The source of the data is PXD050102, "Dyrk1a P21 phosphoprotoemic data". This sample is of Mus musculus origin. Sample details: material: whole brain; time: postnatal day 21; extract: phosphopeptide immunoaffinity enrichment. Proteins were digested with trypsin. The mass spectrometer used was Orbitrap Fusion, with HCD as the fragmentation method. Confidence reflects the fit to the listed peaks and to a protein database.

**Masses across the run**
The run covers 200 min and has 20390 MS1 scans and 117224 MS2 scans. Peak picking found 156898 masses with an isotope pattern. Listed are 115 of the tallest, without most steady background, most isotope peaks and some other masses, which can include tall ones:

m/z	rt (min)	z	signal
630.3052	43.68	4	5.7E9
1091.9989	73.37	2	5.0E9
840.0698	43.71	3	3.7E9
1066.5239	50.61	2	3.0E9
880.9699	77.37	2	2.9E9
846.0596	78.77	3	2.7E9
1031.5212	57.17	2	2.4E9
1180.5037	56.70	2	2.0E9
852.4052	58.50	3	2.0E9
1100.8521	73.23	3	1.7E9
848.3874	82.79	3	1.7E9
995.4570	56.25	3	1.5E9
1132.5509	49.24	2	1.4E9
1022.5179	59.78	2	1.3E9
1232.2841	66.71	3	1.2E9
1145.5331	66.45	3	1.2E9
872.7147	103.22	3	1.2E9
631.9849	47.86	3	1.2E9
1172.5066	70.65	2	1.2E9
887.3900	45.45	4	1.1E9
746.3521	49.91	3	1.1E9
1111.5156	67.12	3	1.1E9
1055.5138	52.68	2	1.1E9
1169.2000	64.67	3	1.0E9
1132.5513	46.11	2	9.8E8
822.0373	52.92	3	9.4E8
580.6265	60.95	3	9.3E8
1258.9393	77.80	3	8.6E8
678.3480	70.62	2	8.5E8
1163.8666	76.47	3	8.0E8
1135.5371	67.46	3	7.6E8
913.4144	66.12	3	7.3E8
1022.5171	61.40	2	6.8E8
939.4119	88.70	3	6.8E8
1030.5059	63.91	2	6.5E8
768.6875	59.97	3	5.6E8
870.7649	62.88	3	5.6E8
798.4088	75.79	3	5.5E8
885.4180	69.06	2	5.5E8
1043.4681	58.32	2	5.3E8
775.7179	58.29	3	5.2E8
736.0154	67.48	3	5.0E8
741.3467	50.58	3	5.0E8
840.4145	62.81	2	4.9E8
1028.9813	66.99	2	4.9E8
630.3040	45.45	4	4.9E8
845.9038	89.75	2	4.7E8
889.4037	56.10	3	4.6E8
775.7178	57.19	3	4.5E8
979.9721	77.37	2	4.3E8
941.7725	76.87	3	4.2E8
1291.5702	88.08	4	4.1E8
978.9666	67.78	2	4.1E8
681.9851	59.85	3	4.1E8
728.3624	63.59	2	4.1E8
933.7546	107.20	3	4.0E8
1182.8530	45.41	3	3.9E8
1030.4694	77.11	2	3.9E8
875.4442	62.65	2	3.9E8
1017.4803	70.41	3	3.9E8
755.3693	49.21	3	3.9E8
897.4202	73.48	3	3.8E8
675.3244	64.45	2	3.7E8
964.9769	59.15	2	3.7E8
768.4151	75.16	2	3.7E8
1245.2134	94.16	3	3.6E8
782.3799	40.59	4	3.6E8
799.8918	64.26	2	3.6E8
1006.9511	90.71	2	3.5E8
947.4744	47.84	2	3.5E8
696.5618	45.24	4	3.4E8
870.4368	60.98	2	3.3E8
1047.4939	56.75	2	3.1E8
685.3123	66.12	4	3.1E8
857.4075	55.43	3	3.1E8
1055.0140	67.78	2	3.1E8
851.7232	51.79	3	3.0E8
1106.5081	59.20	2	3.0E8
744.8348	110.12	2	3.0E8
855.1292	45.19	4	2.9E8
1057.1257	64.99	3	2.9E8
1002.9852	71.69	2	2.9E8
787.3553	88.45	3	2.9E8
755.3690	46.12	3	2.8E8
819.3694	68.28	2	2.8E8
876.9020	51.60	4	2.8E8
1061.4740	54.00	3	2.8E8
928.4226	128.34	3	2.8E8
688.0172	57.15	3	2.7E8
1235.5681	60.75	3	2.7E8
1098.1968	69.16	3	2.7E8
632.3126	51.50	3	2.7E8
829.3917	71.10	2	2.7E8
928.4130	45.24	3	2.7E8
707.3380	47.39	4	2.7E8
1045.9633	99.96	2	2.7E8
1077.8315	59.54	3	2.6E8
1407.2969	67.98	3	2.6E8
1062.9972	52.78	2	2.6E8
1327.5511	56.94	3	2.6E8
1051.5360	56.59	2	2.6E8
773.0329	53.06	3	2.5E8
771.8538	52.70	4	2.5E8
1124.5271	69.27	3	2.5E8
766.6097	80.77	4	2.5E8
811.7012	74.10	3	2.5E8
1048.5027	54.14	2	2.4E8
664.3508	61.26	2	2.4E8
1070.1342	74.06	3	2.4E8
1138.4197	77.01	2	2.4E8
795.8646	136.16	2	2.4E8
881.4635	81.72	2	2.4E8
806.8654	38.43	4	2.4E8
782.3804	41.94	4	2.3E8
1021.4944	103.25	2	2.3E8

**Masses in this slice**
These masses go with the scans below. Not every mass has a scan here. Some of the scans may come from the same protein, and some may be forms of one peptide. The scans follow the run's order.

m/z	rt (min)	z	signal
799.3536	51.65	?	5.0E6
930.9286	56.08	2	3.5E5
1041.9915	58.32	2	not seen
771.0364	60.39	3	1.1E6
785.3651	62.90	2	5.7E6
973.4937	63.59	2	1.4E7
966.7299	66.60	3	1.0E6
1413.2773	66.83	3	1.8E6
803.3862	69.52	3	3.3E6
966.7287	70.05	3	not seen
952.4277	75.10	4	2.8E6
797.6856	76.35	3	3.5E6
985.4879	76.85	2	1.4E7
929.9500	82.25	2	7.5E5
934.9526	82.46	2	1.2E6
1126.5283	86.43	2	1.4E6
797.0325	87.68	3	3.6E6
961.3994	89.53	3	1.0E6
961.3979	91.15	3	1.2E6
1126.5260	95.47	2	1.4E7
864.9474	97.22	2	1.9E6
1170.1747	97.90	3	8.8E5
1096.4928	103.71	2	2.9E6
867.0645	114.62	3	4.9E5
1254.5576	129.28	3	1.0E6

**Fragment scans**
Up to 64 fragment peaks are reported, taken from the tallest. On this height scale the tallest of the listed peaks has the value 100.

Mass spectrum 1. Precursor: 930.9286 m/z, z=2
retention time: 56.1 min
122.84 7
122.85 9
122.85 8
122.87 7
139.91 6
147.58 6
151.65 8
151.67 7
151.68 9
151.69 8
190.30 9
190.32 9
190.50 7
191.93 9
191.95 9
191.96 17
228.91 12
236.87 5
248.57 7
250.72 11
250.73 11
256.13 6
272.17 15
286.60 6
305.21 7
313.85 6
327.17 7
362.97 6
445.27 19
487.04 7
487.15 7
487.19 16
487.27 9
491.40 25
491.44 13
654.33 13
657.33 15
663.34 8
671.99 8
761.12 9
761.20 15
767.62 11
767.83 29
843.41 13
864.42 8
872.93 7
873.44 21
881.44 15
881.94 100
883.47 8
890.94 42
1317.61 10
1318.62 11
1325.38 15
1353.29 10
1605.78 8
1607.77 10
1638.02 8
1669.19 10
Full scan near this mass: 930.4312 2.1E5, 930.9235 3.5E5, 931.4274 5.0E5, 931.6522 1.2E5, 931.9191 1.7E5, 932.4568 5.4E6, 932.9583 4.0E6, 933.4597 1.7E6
Top candidate: [Acetyl]-AAAAEPGART[Phospho]WPGSGSPR
Reliability: highly likely
Could also be: none
What each peak is:
256.13 → b3
272.17 → y2
327.17 → b4
654.33 → y13-H3PO4++
657.33 → y7
843.41 → y8
881.94 → precursor-H3PO4++

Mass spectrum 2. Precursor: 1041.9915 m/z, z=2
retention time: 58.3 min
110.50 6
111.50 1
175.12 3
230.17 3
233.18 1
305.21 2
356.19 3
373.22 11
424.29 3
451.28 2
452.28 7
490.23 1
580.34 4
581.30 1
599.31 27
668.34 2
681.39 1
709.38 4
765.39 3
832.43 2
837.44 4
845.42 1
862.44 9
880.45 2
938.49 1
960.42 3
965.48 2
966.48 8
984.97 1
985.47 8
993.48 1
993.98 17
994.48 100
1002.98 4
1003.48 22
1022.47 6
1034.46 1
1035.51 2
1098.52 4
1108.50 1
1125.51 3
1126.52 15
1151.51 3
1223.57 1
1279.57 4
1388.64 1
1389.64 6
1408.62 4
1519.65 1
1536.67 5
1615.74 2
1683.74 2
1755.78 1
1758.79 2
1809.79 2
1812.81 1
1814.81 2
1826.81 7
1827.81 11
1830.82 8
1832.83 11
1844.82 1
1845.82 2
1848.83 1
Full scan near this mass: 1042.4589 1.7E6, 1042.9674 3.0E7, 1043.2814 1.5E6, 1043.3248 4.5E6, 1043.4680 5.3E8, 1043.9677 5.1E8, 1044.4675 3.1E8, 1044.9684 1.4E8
Top candidate: [TMTpro]-LES[Phospho]TLT[Phospho]GLEQSRER
Reliability: less likely
Could also be: [TMTpro]-LES[Phospho]TLTGLEQS[Phospho]RER (less likely); [TMTpro]-LEST[Phospho]LT[Phospho]GLEQSRER (less likely); [TMTpro]-LES[Phospho]T[Phospho]LTGLEQSRER (less likely)
What each peak is for the first candidate:
175.12 → y1
305.21 → cleaved tag
1279.57 → b8
1408.62 → b9
1519.65 → b10-NH3
1536.67 → b10

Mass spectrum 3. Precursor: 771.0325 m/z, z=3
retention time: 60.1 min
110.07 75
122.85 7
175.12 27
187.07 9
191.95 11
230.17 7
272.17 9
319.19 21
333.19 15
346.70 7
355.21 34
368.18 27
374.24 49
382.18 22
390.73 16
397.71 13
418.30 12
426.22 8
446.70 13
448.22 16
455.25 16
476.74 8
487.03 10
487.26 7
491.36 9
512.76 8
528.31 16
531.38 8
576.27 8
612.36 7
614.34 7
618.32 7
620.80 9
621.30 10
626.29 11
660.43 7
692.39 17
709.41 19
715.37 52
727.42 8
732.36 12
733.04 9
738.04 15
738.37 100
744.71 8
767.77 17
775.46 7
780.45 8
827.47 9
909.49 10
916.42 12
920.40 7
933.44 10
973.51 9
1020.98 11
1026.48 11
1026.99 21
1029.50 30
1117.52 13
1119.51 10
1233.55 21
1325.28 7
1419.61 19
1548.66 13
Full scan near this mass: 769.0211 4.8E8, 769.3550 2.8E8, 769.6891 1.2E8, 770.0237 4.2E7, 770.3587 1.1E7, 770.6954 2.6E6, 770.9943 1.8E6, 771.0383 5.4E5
Top candidate: [TMTpro]-LLEDS[Phospho]ESEDEAPPSRPR
Reliability: almost certain
Could also be: none
What each peak is:
175.12 → y1
272.17 → y2
346.70 → y6-NH3++
355.21 → y6++
390.73 → y7++
418.30 → b1
455.25 → y8++
512.76 → y9++
531.38 → b2
612.36 → y5
620.80 → y11++
621.30 → y11++ isotope
660.43 → b3
692.39 → y6-NH3
709.41 → y6
738.37 → precursor-H3PO4+++
775.46 → b4
780.45 → y7
909.49 → y8
973.51 → b6-H3PO4

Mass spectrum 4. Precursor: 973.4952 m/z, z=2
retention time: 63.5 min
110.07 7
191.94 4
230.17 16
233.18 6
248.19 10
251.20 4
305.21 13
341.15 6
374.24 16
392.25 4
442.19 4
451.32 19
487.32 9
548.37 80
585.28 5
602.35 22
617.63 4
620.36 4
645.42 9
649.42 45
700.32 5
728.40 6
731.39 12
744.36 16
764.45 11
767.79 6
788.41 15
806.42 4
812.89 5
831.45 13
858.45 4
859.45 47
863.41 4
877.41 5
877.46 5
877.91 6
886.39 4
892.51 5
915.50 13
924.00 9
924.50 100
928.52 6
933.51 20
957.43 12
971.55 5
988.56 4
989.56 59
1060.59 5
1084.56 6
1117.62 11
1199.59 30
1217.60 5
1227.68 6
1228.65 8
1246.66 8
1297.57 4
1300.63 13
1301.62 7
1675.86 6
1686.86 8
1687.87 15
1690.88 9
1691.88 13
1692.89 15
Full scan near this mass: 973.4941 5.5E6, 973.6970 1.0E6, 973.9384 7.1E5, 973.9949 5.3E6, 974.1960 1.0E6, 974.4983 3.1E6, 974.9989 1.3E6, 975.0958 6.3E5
Top candidate: [TMTpro]-S[Phospho]LDEGAPQDTPK[TMTpro]
Reliability: almost certain
Could also be: none
What each peak is:
305.21 → cleaved tag
341.15 → internal-PQD
442.19 → internal-PQDT
451.32 → y1
487.32 → b2-H3PO4
548.37 → y2
602.35 → b3-H3PO4
649.42 → y3
700.32 → b3
731.39 → b4-H3PO4
764.45 → y4
788.41 → b5-H3PO4
859.45 → b6-H3PO4
886.39 → b5
892.51 → y5
924.50 → precursor-H3PO4++
957.43 → b6
971.55 → y6-H2O
989.56 → y6
1060.59 → y7
1084.56 → b8-H3PO4
1117.62 → y8
1199.59 → b9-H3PO4
1228.65 → y9-H2O
1246.66 → y9
1297.57 → b9
1300.63 → b10-H3PO4

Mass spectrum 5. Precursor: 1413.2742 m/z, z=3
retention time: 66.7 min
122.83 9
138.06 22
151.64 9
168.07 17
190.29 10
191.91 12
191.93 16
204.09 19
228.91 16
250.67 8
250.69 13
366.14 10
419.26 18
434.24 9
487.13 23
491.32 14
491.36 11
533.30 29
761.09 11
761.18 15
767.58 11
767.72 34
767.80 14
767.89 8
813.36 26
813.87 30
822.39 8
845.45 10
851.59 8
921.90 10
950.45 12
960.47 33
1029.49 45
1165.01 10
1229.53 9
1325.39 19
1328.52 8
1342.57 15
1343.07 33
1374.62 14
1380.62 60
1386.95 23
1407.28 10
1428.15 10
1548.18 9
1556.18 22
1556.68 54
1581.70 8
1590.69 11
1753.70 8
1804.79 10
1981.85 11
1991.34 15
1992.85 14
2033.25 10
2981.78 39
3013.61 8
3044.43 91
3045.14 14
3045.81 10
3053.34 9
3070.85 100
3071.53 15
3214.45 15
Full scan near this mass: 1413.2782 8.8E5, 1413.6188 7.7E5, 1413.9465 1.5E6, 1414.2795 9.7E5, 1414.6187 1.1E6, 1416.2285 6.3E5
Top candidate: [TMTpro]-NNPSQDS[Phospho]PC[Carbamidomethyl]GLPEEGTLSETDRETC[Carbamidomethyl]EQASTESATR
Reliability: highly likely
Could also be: none
What each peak is:
419.26 → b1
434.24 → y4
533.30 → b2
813.36 → y14++
813.87 → y14++ isotope
822.39 → y8
845.45 → b5
950.45 → y9
960.47 → b6
1029.49 → b7-H3PO4
1165.01 → y21++
1229.53 → y22++
1342.57 → y24++
1343.07 → y24++ isotope
1380.62 → precursor-H3PO4+++
1407.28 → precursor-H2O+++
1556.18 → y28++
1556.68 → y28++ isotope
1590.69 → y29-H3PO4++
1981.85 → b33++

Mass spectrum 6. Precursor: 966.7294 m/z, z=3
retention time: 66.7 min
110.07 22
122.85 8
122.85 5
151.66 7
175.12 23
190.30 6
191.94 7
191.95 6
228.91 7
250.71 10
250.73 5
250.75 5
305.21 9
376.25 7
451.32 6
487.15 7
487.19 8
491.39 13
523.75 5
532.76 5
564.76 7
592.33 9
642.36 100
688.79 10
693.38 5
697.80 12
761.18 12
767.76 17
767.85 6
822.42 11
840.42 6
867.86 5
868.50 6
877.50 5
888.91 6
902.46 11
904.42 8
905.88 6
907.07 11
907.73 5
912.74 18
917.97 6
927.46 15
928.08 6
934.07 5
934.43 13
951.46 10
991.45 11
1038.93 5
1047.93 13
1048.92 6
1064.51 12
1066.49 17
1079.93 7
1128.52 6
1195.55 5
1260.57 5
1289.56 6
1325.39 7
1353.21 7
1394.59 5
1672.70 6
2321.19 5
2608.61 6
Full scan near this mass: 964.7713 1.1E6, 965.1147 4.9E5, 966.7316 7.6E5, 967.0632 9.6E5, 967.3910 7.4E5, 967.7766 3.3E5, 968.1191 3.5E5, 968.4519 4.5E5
Top candidate: [TMTpro]-ASETEEN[Deamidated]GS[Phospho]DSFMHSM[Oxidation]DPQLER
Reliability: highly likely
Could also be: none
What each peak is:
110.07 → immonium H
175.12 → y1
305.21 → cleaved tag
376.25 → b1
532.76 → y9-CH4SO++
564.76 → y9++
592.33 → b3
642.36 → y5
693.38 → b4
822.42 → b5
840.42 → y7-CH4SO
867.86 → y15-H3PO4++
904.42 → y7
927.46 → y8-CH4SO
934.07 → precursor-H3PO4+++
951.46 → b6
991.45 → y8
1064.51 → y9-CH4SO
1066.49 → b7
1079.93 → b17-H3PO4++
1128.52 → y9
1195.55 → y10-CH4SO
1394.59 → b11-H3PO4
1672.70 → b13-H3PO4

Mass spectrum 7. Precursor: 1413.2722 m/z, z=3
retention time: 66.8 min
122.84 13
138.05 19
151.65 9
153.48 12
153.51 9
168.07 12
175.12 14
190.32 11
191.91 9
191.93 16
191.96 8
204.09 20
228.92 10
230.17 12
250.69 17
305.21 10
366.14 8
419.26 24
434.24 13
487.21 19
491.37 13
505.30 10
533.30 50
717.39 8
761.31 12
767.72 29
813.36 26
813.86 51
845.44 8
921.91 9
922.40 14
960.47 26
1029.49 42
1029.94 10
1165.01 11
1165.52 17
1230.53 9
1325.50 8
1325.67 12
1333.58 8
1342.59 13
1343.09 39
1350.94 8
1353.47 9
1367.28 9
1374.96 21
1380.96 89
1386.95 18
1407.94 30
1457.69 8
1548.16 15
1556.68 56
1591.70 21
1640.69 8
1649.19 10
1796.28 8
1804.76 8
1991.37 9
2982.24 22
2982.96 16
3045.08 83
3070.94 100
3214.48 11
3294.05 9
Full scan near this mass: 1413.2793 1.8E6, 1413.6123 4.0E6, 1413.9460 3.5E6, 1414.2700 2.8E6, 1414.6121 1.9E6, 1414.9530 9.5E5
Same precursor as scan 5 and at about the same time. Recurring here: that scan's b1, b2, b5, b6, y4, y14++, y21++ and y24++.
Top candidate: [TMTpro]-NNPSQDS[Phospho]PC[Carbamidomethyl]GLPEEGTLSETDRETC[Carbamidomethyl]EQASTESATR
Reliability: highly likely
Could also be: none
What each peak is:
175.12 → y1
305.21 → cleaved tag
419.26 → b1
434.24 → y4
505.30 → a2
533.30 → b2
717.39 → b4
813.36 → y14++
845.44 → b5
960.47 → b6
1029.49 → b7-H3PO4
1165.01 → y21++
1165.52 → y21++ isotope
1333.58 → y24-H2O++
1342.59 → y24++
1343.09 → y24++ isotope
1804.76 → y32++
2982.24 → b24-NH3

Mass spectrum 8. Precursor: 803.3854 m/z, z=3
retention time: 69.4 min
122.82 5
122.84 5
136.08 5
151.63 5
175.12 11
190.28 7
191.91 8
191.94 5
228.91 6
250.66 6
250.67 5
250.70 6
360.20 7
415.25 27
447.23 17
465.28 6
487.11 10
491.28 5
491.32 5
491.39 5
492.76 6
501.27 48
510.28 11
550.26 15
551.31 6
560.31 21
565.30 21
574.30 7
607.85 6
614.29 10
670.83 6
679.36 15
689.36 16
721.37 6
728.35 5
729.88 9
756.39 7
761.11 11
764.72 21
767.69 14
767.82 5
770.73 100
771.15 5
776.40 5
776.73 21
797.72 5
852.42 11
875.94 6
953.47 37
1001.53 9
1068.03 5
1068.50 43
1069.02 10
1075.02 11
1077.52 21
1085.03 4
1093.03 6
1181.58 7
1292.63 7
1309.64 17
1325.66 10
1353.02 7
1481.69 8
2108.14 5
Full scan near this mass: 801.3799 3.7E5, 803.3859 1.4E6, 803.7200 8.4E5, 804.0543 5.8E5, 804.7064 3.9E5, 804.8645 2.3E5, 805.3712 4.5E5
Top candidate: [TMTpro]-RIEGS[Phospho]GDQIDTYELSGGAR
Reliability: almost certain
Could also be: none
What each peak is:
136.08 → immonium Y
175.12 → y1
360.20 → y4
415.25 → b5-H3PO4++
447.23 → y5
501.27 → b7-H3PO4++
550.26 → b7++
560.31 → y6
565.30 → b8-H3PO4++
614.29 → b8++
670.83 → b9++
679.36 → b10-H3PO4++
689.36 → y7
728.35 → b10++
729.88 → b11-H3PO4++
770.73 → precursor-H3PO4+++
797.72 → precursor-NH3+++
852.42 → y8
875.94 → b13-H3PO4++
953.47 → y9
1001.53 → b7-H3PO4
1068.50 → y10
1181.58 → y11
1309.64 → y12
1481.69 → y14

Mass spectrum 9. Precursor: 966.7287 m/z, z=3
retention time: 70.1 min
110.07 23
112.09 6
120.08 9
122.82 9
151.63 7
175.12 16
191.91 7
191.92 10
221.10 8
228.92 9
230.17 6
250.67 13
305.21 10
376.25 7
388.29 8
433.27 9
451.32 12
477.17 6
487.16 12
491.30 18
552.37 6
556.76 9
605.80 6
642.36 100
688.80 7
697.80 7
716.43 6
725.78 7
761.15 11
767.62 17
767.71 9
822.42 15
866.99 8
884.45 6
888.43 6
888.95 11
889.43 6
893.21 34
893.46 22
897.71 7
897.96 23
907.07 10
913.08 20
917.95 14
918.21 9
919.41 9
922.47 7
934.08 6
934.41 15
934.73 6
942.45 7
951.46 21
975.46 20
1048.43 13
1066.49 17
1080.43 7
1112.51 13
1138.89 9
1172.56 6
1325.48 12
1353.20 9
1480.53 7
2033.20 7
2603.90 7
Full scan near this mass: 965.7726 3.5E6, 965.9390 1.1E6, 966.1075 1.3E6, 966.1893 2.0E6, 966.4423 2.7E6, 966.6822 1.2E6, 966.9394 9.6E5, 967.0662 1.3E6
Same precursor as scan 6, but 3 min later. A modification may sit on another residue here, which would move the fragments between the two sites. Shared peaks include that scan's b1, b5, b6, b7, y1 and y5.
Top candidate: [TMTpro]-ASETEEN[Deamidated]GS[Phospho]DSFM[Oxidation]HSMDPQLER
Reliability: highly likely
Could also be: none
What each peak is:
110.07 → immonium H
112.09 → immonium R-NH3
120.08 → immonium F
175.12 → y1
305.21 → cleaved tag
376.25 → b1
556.76 → y9++
642.36 → y5
822.42 → b5
888.43 → y7
889.43 → y7 isotope
934.08 → precursor-H3PO4+++
934.41 → precursor-H3PO4+++ isotope
951.46 → b6
975.46 → y8
1066.49 → b7
1112.51 → y9

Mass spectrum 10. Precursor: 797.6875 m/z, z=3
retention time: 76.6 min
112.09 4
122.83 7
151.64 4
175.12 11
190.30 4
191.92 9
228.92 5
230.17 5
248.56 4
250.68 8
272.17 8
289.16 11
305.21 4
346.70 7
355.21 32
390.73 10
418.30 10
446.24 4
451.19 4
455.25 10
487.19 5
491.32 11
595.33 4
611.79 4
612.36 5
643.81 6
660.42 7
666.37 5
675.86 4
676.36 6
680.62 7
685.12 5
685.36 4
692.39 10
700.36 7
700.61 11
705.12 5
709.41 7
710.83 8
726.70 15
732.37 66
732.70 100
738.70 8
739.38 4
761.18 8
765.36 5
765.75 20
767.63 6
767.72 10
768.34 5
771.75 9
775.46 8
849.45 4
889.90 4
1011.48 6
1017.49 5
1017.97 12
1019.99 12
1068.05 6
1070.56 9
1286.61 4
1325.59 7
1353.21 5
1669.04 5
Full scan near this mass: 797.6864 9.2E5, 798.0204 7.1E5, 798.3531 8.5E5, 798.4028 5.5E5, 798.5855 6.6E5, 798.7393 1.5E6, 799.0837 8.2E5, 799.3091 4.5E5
Compared with scan 3, the neutral mass is about 79.96 Da heavier. Recurring here: scan 3's b4, y1, y2, y5, y6, y6++, y7++ and y8++.
Top candidate: [TMTpro]-LLEDS[Phospho]ES[Phospho]EDEAPPSRPR
Reliability: almost certain
Could also be: none
What each peak is:
112.09 → immonium R-NH3
175.12 → y1
272.17 → y2
305.21 → cleaved tag
346.70 → y6-NH3++
355.21 → y6++
390.73 → y7++
418.30 → b1
446.24 → y8-H2O++
455.25 → y8++
595.33 → y5-NH3
611.79 → y11-H3PO4++
612.36 → y5
660.42 → b3
692.39 → y6-NH3
709.41 → y6
775.46 → b4

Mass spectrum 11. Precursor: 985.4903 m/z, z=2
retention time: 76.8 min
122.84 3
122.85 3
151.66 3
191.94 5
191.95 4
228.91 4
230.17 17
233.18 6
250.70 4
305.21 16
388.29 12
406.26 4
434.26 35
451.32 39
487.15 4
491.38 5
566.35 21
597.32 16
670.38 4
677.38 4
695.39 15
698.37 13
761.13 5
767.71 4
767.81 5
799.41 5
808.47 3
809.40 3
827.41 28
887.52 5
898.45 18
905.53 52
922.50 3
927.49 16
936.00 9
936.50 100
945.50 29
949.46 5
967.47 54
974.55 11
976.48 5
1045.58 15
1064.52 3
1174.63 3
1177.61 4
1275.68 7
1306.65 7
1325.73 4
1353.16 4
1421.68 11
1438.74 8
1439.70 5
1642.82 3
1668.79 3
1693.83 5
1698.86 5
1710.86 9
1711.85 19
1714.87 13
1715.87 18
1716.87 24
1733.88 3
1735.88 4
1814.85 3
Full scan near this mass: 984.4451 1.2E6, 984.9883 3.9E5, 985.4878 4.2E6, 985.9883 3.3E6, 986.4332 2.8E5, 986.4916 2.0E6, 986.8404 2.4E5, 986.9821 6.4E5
Top candidate: [TMTpro]-EYTEAS[Phospho]PLEDK[TMTpro]
Reliability: almost certain
Could also be: none
What each peak is:
305.21 → cleaved tag
406.26 → a1
434.26 → b1
451.32 → y1
566.35 → y2
597.32 → b2
670.38 → a3
677.38 → y3-H2O
695.39 → y3
698.37 → b3
799.41 → a4
808.47 → y4
809.40 → b4-H2O
827.41 → b4
887.52 → y5-H2O
898.45 → b5
905.53 → y5
936.50 → precursor-H3PO4++
967.47 → b6-H3PO4
974.55 → y6-H3PO4
976.48 → precursor-H2O++
1045.58 → y7-H3PO4
1064.52 → b7-H3PO4
1174.63 → y8-H3PO4
1177.61 → b8-H3PO4
1275.68 → y9-H3PO4
1306.65 → b9-H3PO4
1421.68 → b10-H3PO4
1438.74 → y10-H3PO4

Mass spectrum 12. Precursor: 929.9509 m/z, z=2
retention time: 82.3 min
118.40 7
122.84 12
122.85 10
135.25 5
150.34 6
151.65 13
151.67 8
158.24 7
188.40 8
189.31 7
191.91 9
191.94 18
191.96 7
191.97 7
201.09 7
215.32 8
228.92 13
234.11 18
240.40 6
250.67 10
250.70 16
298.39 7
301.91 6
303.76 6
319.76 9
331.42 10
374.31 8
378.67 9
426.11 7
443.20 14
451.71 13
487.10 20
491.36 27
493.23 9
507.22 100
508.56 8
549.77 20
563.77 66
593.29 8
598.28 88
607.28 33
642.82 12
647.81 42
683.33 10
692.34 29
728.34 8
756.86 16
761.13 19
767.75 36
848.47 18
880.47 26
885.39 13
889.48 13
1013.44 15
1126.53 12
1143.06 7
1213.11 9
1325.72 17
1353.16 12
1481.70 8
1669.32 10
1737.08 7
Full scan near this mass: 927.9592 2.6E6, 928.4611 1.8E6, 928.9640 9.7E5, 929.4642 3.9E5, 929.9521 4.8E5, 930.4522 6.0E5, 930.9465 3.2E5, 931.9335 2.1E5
Top candidate: [TMTpro]-AY[Phospho]HEQLSVAEITN
Reliability: almost certain
Could also be: none
What each peak is:
234.11 → y2
563.77 → b6++
598.28 → b7-H2O++
607.28 → b7++
647.81 → b8-H2O++
683.33 → b9-H2O++
692.34 → b9++
728.34 → a3
756.86 → b10++
885.39 → b4
1013.44 → b5
1126.53 → b6

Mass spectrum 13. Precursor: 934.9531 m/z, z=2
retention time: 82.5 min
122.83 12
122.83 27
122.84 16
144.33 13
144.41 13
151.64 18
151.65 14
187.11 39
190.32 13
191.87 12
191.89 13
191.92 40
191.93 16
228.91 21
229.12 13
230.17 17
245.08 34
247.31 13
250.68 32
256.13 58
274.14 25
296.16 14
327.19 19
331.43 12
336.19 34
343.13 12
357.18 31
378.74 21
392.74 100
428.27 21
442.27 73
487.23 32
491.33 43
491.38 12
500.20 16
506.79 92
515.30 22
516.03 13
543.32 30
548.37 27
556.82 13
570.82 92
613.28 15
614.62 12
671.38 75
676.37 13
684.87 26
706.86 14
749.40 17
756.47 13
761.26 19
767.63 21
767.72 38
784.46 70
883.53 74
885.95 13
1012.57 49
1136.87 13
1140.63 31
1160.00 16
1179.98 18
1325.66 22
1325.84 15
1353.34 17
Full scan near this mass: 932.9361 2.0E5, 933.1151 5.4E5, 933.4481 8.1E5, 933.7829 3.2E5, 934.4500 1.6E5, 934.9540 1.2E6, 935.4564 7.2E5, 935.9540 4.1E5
Top candidate: [TMTpro]-HTQLVEQLDESS[Phospho]V
Reliability: more likely than not
Could also be: [TMTpro]-HTQLVEQLDES[Phospho]SV (less likely)
What each peak is for the first candidate:
187.11 → y2-H3PO4
229.12 → internal-VE
245.08 → internal-DE
274.14 → y3-H3PO4
357.18 → internal-VEQ
442.27 → b1
506.79 → b6++
543.32 → b2
570.82 → b7++
671.38 → b3
676.37 → b9-NH3++
684.87 → b9++
749.40 → b10++
756.47 → a4
784.46 → b4
883.53 → b5
885.95 → precursor-H3PO4++
1012.57 → b6
1140.63 → b7

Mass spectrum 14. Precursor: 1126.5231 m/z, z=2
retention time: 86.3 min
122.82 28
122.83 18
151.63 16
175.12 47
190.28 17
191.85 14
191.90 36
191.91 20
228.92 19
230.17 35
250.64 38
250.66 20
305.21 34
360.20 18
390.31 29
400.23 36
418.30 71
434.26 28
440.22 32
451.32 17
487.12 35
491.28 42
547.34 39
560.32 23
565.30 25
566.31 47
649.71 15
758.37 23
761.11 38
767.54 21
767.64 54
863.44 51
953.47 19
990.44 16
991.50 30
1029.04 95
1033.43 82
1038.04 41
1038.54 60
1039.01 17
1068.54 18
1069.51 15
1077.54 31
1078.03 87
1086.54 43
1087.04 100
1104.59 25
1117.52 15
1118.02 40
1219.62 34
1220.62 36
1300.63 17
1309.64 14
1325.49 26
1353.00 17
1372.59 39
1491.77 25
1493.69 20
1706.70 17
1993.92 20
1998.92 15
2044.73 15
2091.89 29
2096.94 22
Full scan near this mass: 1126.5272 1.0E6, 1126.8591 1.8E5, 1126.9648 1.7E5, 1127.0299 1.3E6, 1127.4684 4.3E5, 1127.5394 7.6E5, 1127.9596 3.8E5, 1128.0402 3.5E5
Against scan 8, this peptide measures about 156.10 Da lighter. Shared peaks include that scan's y1, y4 and y6.
Top candidate: [TMTpro]-IEGSGDQIDTY[Phospho]ELSGGAR
Reliability: highly likely
Could also be: [TMTpro]-IEGSGDQIDT[Phospho]YELSGGAR (less likely)
What each peak is for the first candidate:
175.12 → y1
305.21 → cleaved tag
360.20 → y4
390.31 → a1
418.30 → b1
547.34 → b2
560.32 → y6
863.44 → b6
991.50 → b7
1033.43 → y9
1077.54 → precursor-H3PO4++
1104.59 → b8
1117.52 → precursor-H2O++
1118.02 → precursor-NH3++
1219.62 → b9
1220.62 → b9 isotope
1372.59 → y12-NH3

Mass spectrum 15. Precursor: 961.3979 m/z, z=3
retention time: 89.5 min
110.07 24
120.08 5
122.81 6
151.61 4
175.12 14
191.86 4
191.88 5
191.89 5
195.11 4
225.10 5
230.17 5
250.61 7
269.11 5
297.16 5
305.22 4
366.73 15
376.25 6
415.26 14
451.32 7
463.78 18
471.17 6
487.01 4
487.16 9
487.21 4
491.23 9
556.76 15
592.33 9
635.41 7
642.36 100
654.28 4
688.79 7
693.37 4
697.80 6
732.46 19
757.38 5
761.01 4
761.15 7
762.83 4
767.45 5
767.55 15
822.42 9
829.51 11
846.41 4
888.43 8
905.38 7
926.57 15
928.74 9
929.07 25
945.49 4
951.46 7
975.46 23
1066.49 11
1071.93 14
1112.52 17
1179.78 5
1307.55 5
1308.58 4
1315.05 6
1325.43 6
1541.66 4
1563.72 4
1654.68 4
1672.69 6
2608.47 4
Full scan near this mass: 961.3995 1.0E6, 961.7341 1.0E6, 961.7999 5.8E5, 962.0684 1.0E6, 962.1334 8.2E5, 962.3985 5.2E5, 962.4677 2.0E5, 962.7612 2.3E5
Relative to scan 9, this peptide measures about 15.99 Da lighter. The peaks in common include scan 9's b6, b7, y1, y5, y7, y8, y9 and y9++.
Top candidate: [TMTpro]-ASETEEN[Deamidated]GS[Phospho]DSFMHSMDPQLER
Reliability: highly likely
Could also be: none
What each peak is:
110.07 → immonium H
120.08 → immonium F
175.12 → y1
225.10 → internal-HS
269.11 → internal-MH
305.22 → cleaved tag
376.25 → b1
471.17 → internal-HSMD
556.76 → y9++
592.33 → b3
642.36 → y5
693.37 → b4
757.38 → y6
822.42 → b5
888.43 → y7
905.38 → b14-H3PO4++
928.74 → precursor-H3PO4+++
929.07 → precursor-H3PO4+++ isotope
951.46 → b6
975.46 → y8
1066.49 → b7
1071.93 → b17-H3PO4++
1112.52 → y9
1307.55 → b10-H3PO4
1541.66 → b12-H3PO4
1672.69 → b13-H3PO4

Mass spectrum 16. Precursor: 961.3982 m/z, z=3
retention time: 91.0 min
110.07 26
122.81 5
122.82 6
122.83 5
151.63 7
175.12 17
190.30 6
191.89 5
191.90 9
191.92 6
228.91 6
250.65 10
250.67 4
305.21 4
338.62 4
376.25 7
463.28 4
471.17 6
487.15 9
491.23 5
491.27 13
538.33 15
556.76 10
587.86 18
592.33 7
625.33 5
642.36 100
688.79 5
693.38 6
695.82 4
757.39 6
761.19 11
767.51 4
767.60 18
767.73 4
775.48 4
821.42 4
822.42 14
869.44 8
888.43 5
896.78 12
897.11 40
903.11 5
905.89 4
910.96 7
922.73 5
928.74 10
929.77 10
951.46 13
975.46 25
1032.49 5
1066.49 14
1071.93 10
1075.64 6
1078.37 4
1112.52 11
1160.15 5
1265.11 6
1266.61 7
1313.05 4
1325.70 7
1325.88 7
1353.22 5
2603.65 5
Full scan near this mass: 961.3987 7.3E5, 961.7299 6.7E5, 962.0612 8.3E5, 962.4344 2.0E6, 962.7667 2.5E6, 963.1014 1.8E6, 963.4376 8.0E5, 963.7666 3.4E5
The same precursor as scan 15, but 2 min later. Shared peaks include scan 15's b7, y1, y5, y6, y7, y8, y9 and y9++.
Top candidate: [TMTpro]-ASETEEN[Deamidated]GS[Phospho]DSFMHSMDPQLER
Reliability: highly likely
Could also be: none
What each peak is:
110.07 → immonium H
175.12 → y1
305.21 → cleaved tag
376.25 → b1
463.28 → b2
471.17 → internal-HSMD
556.76 → y9++
592.33 → b3
625.33 → y5-NH3
642.36 → y5
693.38 → b4
695.82 → y11++
757.39 → y6
822.42 → b5
888.43 → y7
928.74 → precursor-H3PO4+++
951.46 → b6
975.46 → y8
1066.49 → b7
1071.93 → b17-H3PO4++
1112.52 → y9

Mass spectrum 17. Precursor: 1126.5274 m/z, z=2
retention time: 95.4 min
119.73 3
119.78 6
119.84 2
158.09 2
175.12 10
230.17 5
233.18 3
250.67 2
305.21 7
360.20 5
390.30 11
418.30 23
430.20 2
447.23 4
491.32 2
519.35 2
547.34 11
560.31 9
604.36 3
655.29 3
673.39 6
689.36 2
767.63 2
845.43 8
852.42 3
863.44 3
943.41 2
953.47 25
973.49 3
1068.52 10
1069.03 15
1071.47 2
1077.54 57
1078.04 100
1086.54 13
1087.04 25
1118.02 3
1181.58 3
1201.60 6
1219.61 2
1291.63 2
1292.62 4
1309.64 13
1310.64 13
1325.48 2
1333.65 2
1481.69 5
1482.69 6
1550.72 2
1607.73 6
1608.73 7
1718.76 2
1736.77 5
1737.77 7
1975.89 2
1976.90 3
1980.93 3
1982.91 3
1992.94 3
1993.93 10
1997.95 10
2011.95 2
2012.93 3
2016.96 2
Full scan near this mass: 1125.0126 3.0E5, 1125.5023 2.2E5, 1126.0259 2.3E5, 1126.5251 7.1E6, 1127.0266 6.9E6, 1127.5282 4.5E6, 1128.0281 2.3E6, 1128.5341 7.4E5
Same precursor as scan 14, but 9 min later. A modification may sit on another residue here, which would move the fragments between the two sites. The peaks in common include scan 14's b1, b2, y1, y4 and y6.
Top candidate: [TMTpro]-IEGS[Phospho]GDQIDTYELSGGAR
Reliability: almost certain
Could also be: none
What each peak is:
158.09 → y1-NH3
175.12 → y1
305.21 → cleaved tag
360.20 → y4
390.30 → a1
418.30 → b1
430.20 → y5-NH3
447.23 → y5
519.35 → a2
547.34 → b2
560.31 → y6
604.36 → b3
673.39 → b4-H3PO4
689.36 → y7
845.43 → b6-H3PO4
852.42 → y8
943.41 → b6
953.47 → y9
973.49 → b7-H3PO4
1071.47 → b7
1077.54 → precursor-H3PO4++
1078.04 → precursor-H3PO4++ isotope
1118.02 → precursor-NH3++
1181.58 → y11
1201.60 → b9-H3PO4
1291.63 → y12-H2O
1292.62 → y12-NH3
1309.64 → y12
1310.64 → y12 isotope
1481.69 → y14
1482.69 → y14 isotope
1550.72 → y15-H3PO4
1607.73 → y16-H3PO4
1608.73 → y16-H3PO4 isotope
1736.77 → y17-H3PO4
1737.77 → y17-H3PO4 isotope

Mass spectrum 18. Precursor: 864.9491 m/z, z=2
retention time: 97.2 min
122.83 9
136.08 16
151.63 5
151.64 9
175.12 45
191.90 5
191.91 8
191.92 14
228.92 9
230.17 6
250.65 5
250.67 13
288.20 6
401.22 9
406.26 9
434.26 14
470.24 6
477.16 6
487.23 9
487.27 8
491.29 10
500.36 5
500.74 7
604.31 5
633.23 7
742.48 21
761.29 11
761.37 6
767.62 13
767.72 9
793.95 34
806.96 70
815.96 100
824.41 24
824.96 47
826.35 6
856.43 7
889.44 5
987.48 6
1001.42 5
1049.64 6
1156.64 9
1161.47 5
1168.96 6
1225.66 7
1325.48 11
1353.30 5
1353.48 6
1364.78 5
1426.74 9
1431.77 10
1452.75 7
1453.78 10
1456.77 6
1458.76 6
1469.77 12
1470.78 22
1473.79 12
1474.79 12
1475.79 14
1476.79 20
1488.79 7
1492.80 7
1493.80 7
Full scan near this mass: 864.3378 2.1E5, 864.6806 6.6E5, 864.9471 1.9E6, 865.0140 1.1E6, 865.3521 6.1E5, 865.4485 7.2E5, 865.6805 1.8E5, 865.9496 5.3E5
Top candidate: [TMTpro]-TS[Phospho]GNQDEILVIR
Reliability: almost certain
Could also be: none
What each peak is:
175.12 → y1
288.20 → y2
406.26 → b1
500.36 → y4
742.48 → y6
815.96 → precursor-H3PO4++
856.43 → precursor-NH3++
889.44 → b6-H3PO4
1156.64 → y10
1225.66 → y11-H3PO4

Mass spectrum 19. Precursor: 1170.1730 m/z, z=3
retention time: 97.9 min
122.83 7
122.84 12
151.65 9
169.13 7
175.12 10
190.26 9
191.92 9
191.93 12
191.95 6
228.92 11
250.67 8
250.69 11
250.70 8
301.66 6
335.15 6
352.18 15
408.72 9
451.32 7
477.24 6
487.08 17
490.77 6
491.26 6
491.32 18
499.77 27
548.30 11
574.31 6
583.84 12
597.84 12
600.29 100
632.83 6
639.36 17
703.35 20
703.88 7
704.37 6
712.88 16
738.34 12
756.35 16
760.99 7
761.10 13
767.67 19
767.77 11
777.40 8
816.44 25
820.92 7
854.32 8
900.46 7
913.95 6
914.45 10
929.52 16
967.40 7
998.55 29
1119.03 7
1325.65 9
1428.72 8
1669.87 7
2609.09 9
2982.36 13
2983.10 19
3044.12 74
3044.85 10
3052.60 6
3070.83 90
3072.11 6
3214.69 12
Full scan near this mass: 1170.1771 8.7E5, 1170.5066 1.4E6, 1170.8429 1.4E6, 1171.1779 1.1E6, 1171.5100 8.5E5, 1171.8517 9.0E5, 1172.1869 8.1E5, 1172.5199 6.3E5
Top candidate: [TMTpro]-C[Carbamidomethyl]HTLLS[Phospho]PVTEESGEEGTNSEISS[Phospho]PPAC[Carbamidomethyl]R
Reliability: highly likely
Could also be: [TMTpro]-C[Carbamidomethyl]HTLLS[Phospho]PVTEESGEEGTNSEIS[Phospho]SPPAC[Carbamidomethyl]R (less likely)
What each peak is for the first candidate:
175.12 → y1
301.66 → b2++
335.15 → y2
352.18 → b3++
408.72 → b4++
499.77 → b6-H3PO4++
548.30 → b7-H3PO4++
574.31 → a2
597.84 → b8-H3PO4++
600.29 → y5
703.35 → b3
712.88 → b10-H3PO4++
756.35 → y7-H3PO4
777.40 → b11-H3PO4++
816.44 → b4
820.92 → b12-H3PO4++
854.32 → y7
913.95 → b14-H3PO4++
914.45 → b14-H3PO4++ isotope
929.52 → b5
967.40 → y8
998.55 → b6-H3PO4

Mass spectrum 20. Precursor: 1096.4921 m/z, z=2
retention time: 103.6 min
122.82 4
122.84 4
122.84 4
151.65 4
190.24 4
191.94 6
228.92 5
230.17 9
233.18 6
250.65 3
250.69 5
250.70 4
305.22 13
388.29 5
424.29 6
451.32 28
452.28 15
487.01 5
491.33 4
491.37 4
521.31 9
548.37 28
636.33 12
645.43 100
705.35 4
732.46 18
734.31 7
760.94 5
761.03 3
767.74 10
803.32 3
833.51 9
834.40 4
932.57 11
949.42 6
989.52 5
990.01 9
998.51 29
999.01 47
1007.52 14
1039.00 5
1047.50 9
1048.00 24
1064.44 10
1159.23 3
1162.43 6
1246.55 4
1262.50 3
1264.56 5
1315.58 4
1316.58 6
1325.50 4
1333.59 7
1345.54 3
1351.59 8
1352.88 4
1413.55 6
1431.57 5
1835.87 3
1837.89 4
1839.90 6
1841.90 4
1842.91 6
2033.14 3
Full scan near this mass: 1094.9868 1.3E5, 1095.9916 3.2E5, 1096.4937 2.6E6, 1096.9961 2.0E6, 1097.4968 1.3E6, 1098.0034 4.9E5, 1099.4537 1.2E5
Top candidate: [TMTpro]-FS[Phospho]DS[Phospho]EDDVTSPPK[TMTpro]
Reliability: almost certain
Could also be: none
What each peak is:
305.22 → cleaved tag
424.29 → a1
451.32 → y1
452.28 → b1
521.31 → b2-H3PO4
548.37 → y2
636.33 → b3-H3PO4
645.43 → y3
732.46 → y4
734.31 → b3
803.32 → b4-H3PO4
833.51 → y5
932.57 → y6
1047.50 → precursor-H3PO4++
1162.43 → b7-H3PO4

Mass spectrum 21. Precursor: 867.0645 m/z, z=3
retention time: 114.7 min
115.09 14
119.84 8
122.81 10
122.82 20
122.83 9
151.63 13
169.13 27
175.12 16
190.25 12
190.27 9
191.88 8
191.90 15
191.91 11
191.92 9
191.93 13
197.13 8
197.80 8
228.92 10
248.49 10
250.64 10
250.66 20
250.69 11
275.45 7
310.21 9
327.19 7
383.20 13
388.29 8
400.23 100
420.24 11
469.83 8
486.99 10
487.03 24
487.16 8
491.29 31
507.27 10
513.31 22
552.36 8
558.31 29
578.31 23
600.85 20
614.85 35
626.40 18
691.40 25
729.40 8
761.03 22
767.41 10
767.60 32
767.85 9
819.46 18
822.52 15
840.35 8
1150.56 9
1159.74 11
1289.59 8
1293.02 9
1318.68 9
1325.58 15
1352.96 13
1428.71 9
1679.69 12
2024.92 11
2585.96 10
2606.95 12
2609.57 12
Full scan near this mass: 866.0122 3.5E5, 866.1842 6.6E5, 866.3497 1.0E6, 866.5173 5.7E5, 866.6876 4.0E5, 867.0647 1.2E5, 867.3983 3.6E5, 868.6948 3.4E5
Top candidate: [TMTpro]-DSALQDTDDS[Phospho]DDDPVLIPGAR
Reliability: highly likely
Could also be: none
What each peak is:
175.12 → y1
310.21 → internal-PVL
383.20 → y4-NH3
400.23 → y4
420.24 → b1
507.27 → b2
513.31 → y5
578.31 → b3
626.40 → y6
691.40 → b4
819.46 → b5
822.52 → y8
1150.56 → b8
1679.69 → b13-H3PO4

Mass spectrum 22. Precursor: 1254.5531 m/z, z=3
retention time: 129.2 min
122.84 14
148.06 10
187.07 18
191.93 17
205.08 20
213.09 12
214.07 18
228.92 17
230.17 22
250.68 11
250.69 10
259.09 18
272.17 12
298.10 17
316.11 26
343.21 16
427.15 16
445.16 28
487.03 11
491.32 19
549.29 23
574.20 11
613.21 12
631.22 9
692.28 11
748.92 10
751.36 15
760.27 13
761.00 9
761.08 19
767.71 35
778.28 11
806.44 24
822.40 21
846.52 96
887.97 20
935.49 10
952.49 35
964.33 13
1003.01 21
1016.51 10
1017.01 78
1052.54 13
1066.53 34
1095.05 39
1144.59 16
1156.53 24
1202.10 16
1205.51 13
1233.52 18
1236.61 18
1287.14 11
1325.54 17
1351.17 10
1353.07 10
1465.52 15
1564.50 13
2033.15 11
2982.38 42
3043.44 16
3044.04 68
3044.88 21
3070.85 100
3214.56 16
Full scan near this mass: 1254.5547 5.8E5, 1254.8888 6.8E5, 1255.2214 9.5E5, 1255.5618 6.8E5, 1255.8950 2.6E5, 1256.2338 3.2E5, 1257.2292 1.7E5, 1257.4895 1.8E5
Top candidate: [TMTpro]-EDMAALEK[TMTpro]DYEEVGVDS[Phospho]VEGEGEEEGEE
Reliability: almost certain
Could also be: none
What each peak is:
148.06 → y1
259.09 → y2-H2O
316.11 → y3-H2O
445.16 → y4-H2O
549.29 → b2
574.20 → y5-H2O
748.92 → b8++
751.36 → b4
760.27 → y7-H2O
778.28 → y7
806.44 → b9++
822.40 → b5
887.97 → b10++
935.49 → b6
952.49 → b11++
964.33 → y9
1017.01 → b12++
1066.53 → b13++
1095.05 → b14++
1144.59 → b15++
1202.10 → b16++
1236.61 → b17-H3PO4++

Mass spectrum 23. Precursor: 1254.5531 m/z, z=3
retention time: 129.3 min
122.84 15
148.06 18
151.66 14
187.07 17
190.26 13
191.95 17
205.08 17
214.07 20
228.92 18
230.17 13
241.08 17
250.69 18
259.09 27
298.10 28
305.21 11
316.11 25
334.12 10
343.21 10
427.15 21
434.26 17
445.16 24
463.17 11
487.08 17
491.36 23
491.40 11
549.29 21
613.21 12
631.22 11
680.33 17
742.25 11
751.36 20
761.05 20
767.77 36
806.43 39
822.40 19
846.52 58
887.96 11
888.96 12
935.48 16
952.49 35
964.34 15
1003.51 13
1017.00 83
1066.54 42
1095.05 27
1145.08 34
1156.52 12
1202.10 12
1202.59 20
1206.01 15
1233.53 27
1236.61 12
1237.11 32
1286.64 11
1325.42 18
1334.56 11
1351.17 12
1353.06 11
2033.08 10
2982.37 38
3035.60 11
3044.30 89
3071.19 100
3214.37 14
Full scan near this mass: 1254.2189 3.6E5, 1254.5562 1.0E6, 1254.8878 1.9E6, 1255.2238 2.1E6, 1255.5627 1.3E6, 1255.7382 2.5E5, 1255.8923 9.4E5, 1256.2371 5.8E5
Same precursor as scan 22 and at about the same time. Shared peaks include that scan's b10++, b11++, b12++, b13++, b14++, b16++, y1 and y9.
Top candidate: [TMTpro]-EDMAALEK[TMTpro]DYEEVGVDS[Phospho]VEGEGEEEGEE
Reliability: almost certain
Could also be: none
What each peak is:
148.06 → y1
259.09 → y2-H2O
305.21 → cleaved tag
316.11 → y3-H2O
334.12 → y3
434.26 → b1
445.16 → y4-H2O
463.17 → y4
549.29 → b2
680.33 → b3
751.36 → b4
806.43 → b9++
822.40 → b5
887.96 → b10++
935.48 → b6
952.49 → b11++
964.34 → y9
1017.00 → b12++
1066.54 → b13++
1095.05 → b14++
1202.10 → b16++
1236.61 → b17-H3PO4++
1237.11 → b17-H3PO4++ isotope

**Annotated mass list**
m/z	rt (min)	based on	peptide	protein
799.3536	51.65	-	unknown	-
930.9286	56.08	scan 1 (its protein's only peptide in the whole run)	[Acetyl]-AAAAEPGART[Phospho]WPGSGSPR	Dgkq (rests on one peptide)
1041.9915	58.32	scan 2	[TMTpro]-LES[Phospho]TLT[Phospho]GLEQSRER (only a guess)	Syne1, if the peptide is right
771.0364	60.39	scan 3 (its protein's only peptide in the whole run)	[TMTpro]-LLEDS[Phospho]ESEDEAPPSRPR	Yju2 (rests on one peptide)
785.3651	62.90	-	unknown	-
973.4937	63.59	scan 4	[TMTpro]-S[Phospho]LDEGAPQDTPK[TMTpro]	Rexo1
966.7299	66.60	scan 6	[TMTpro]-ASETEEN[Deamidated]GS[Phospho]DSFMHSM[Oxidation]DPQLER	Dnm1
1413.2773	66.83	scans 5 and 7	[TMTpro]-NNPSQDS[Phospho]PC[Carbamidomethyl]GLPEEGTLSETDRETC[Carbamidomethyl]EQASTESATR	Dcaf6
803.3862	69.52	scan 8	[TMTpro]-RIEGS[Phospho]GDQIDTYELSGGAR	Dnm1
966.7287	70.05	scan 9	[TMTpro]-ASETEEN[Deamidated]GS[Phospho]DSFM[Oxidation]HSMDPQLER	Dnm1
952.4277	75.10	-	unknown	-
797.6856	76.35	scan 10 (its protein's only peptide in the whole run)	[TMTpro]-LLEDS[Phospho]ES[Phospho]EDEAPPSRPR	Yju2 (rests on one peptide)
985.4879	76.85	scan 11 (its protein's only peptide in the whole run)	[TMTpro]-EYTEAS[Phospho]PLEDK[TMTpro]	Vps13a (rests on one peptide)
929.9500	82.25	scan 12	[TMTpro]-AY[Phospho]HEQLSVAEITN	Tuba1a (or a close relative)
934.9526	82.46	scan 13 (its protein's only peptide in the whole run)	[TMTpro]-HTQLVEQLDESS[Phospho]V (site uncertain)	Sema4g (rests on one peptide)
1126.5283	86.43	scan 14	[TMTpro]-IEGSGDQIDTY[Phospho]ELSGGAR (site uncertain)	Dnm1
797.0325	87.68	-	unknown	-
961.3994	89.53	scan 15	[TMTpro]-ASETEEN[Deamidated]GS[Phospho]DSFMHSMDPQLER	Dnm1
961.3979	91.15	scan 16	[TMTpro]-ASETEEN[Deamidated]GS[Phospho]DSFMHSMDPQLER	Dnm1
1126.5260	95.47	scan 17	[TMTpro]-IEGS[Phospho]GDQIDTYELSGGAR	Dnm1
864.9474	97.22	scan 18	[TMTpro]-TS[Phospho]GNQDEILVIR	Dnm1
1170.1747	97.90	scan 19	[TMTpro]-C[Carbamidomethyl]HTLLS[Phospho]PVTEESGEEGTNSEISS[Phospho]PPAC[Carbamidomethyl]R (site uncertain)	Syne1
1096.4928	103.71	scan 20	[TMTpro]-FS[Phospho]DS[Phospho]EDDVTSPPK[TMTpro]	Rexo1
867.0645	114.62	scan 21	[TMTpro]-DSALQDTDDS[Phospho]DDDPVLIPGAR	Dcaf6
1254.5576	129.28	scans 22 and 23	[TMTpro]-EDMAALEK[TMTpro]DYEEVGVDS[Phospho]VEGEGEEEGEE	Tuba1a (or a close relative)

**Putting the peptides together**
- Scans 4 and 20: 2 peptides of RNA exonuclease 1 homolog (Rexo1, Q7TT28). These scans cover residues 276-288 and 487-498 of its 1213 residues.
- Scans 5, 7 and 21: 2 peptides of DDB1- and CUL4-associated factor 6 (Dcaf6, Q9DC22). These scans cover residues 578-612 and 664-684 of its 876 residues.
- Scans 6, 8, 9, 14, 15, 16, 17 and 18: 4 peptides of Dynamin-1 (Dnm1, P39053). These scans cover residues 343-361, 511-522 and 636-657 of its 867 residues.
- Scans 12, 22 and 23: 2 peptides of Tubulin alpha-1A chain (Tuba1a, P68369). These scans cover residues 281-293 and 423-450 of its 451 residues. Each could also come from a close relative.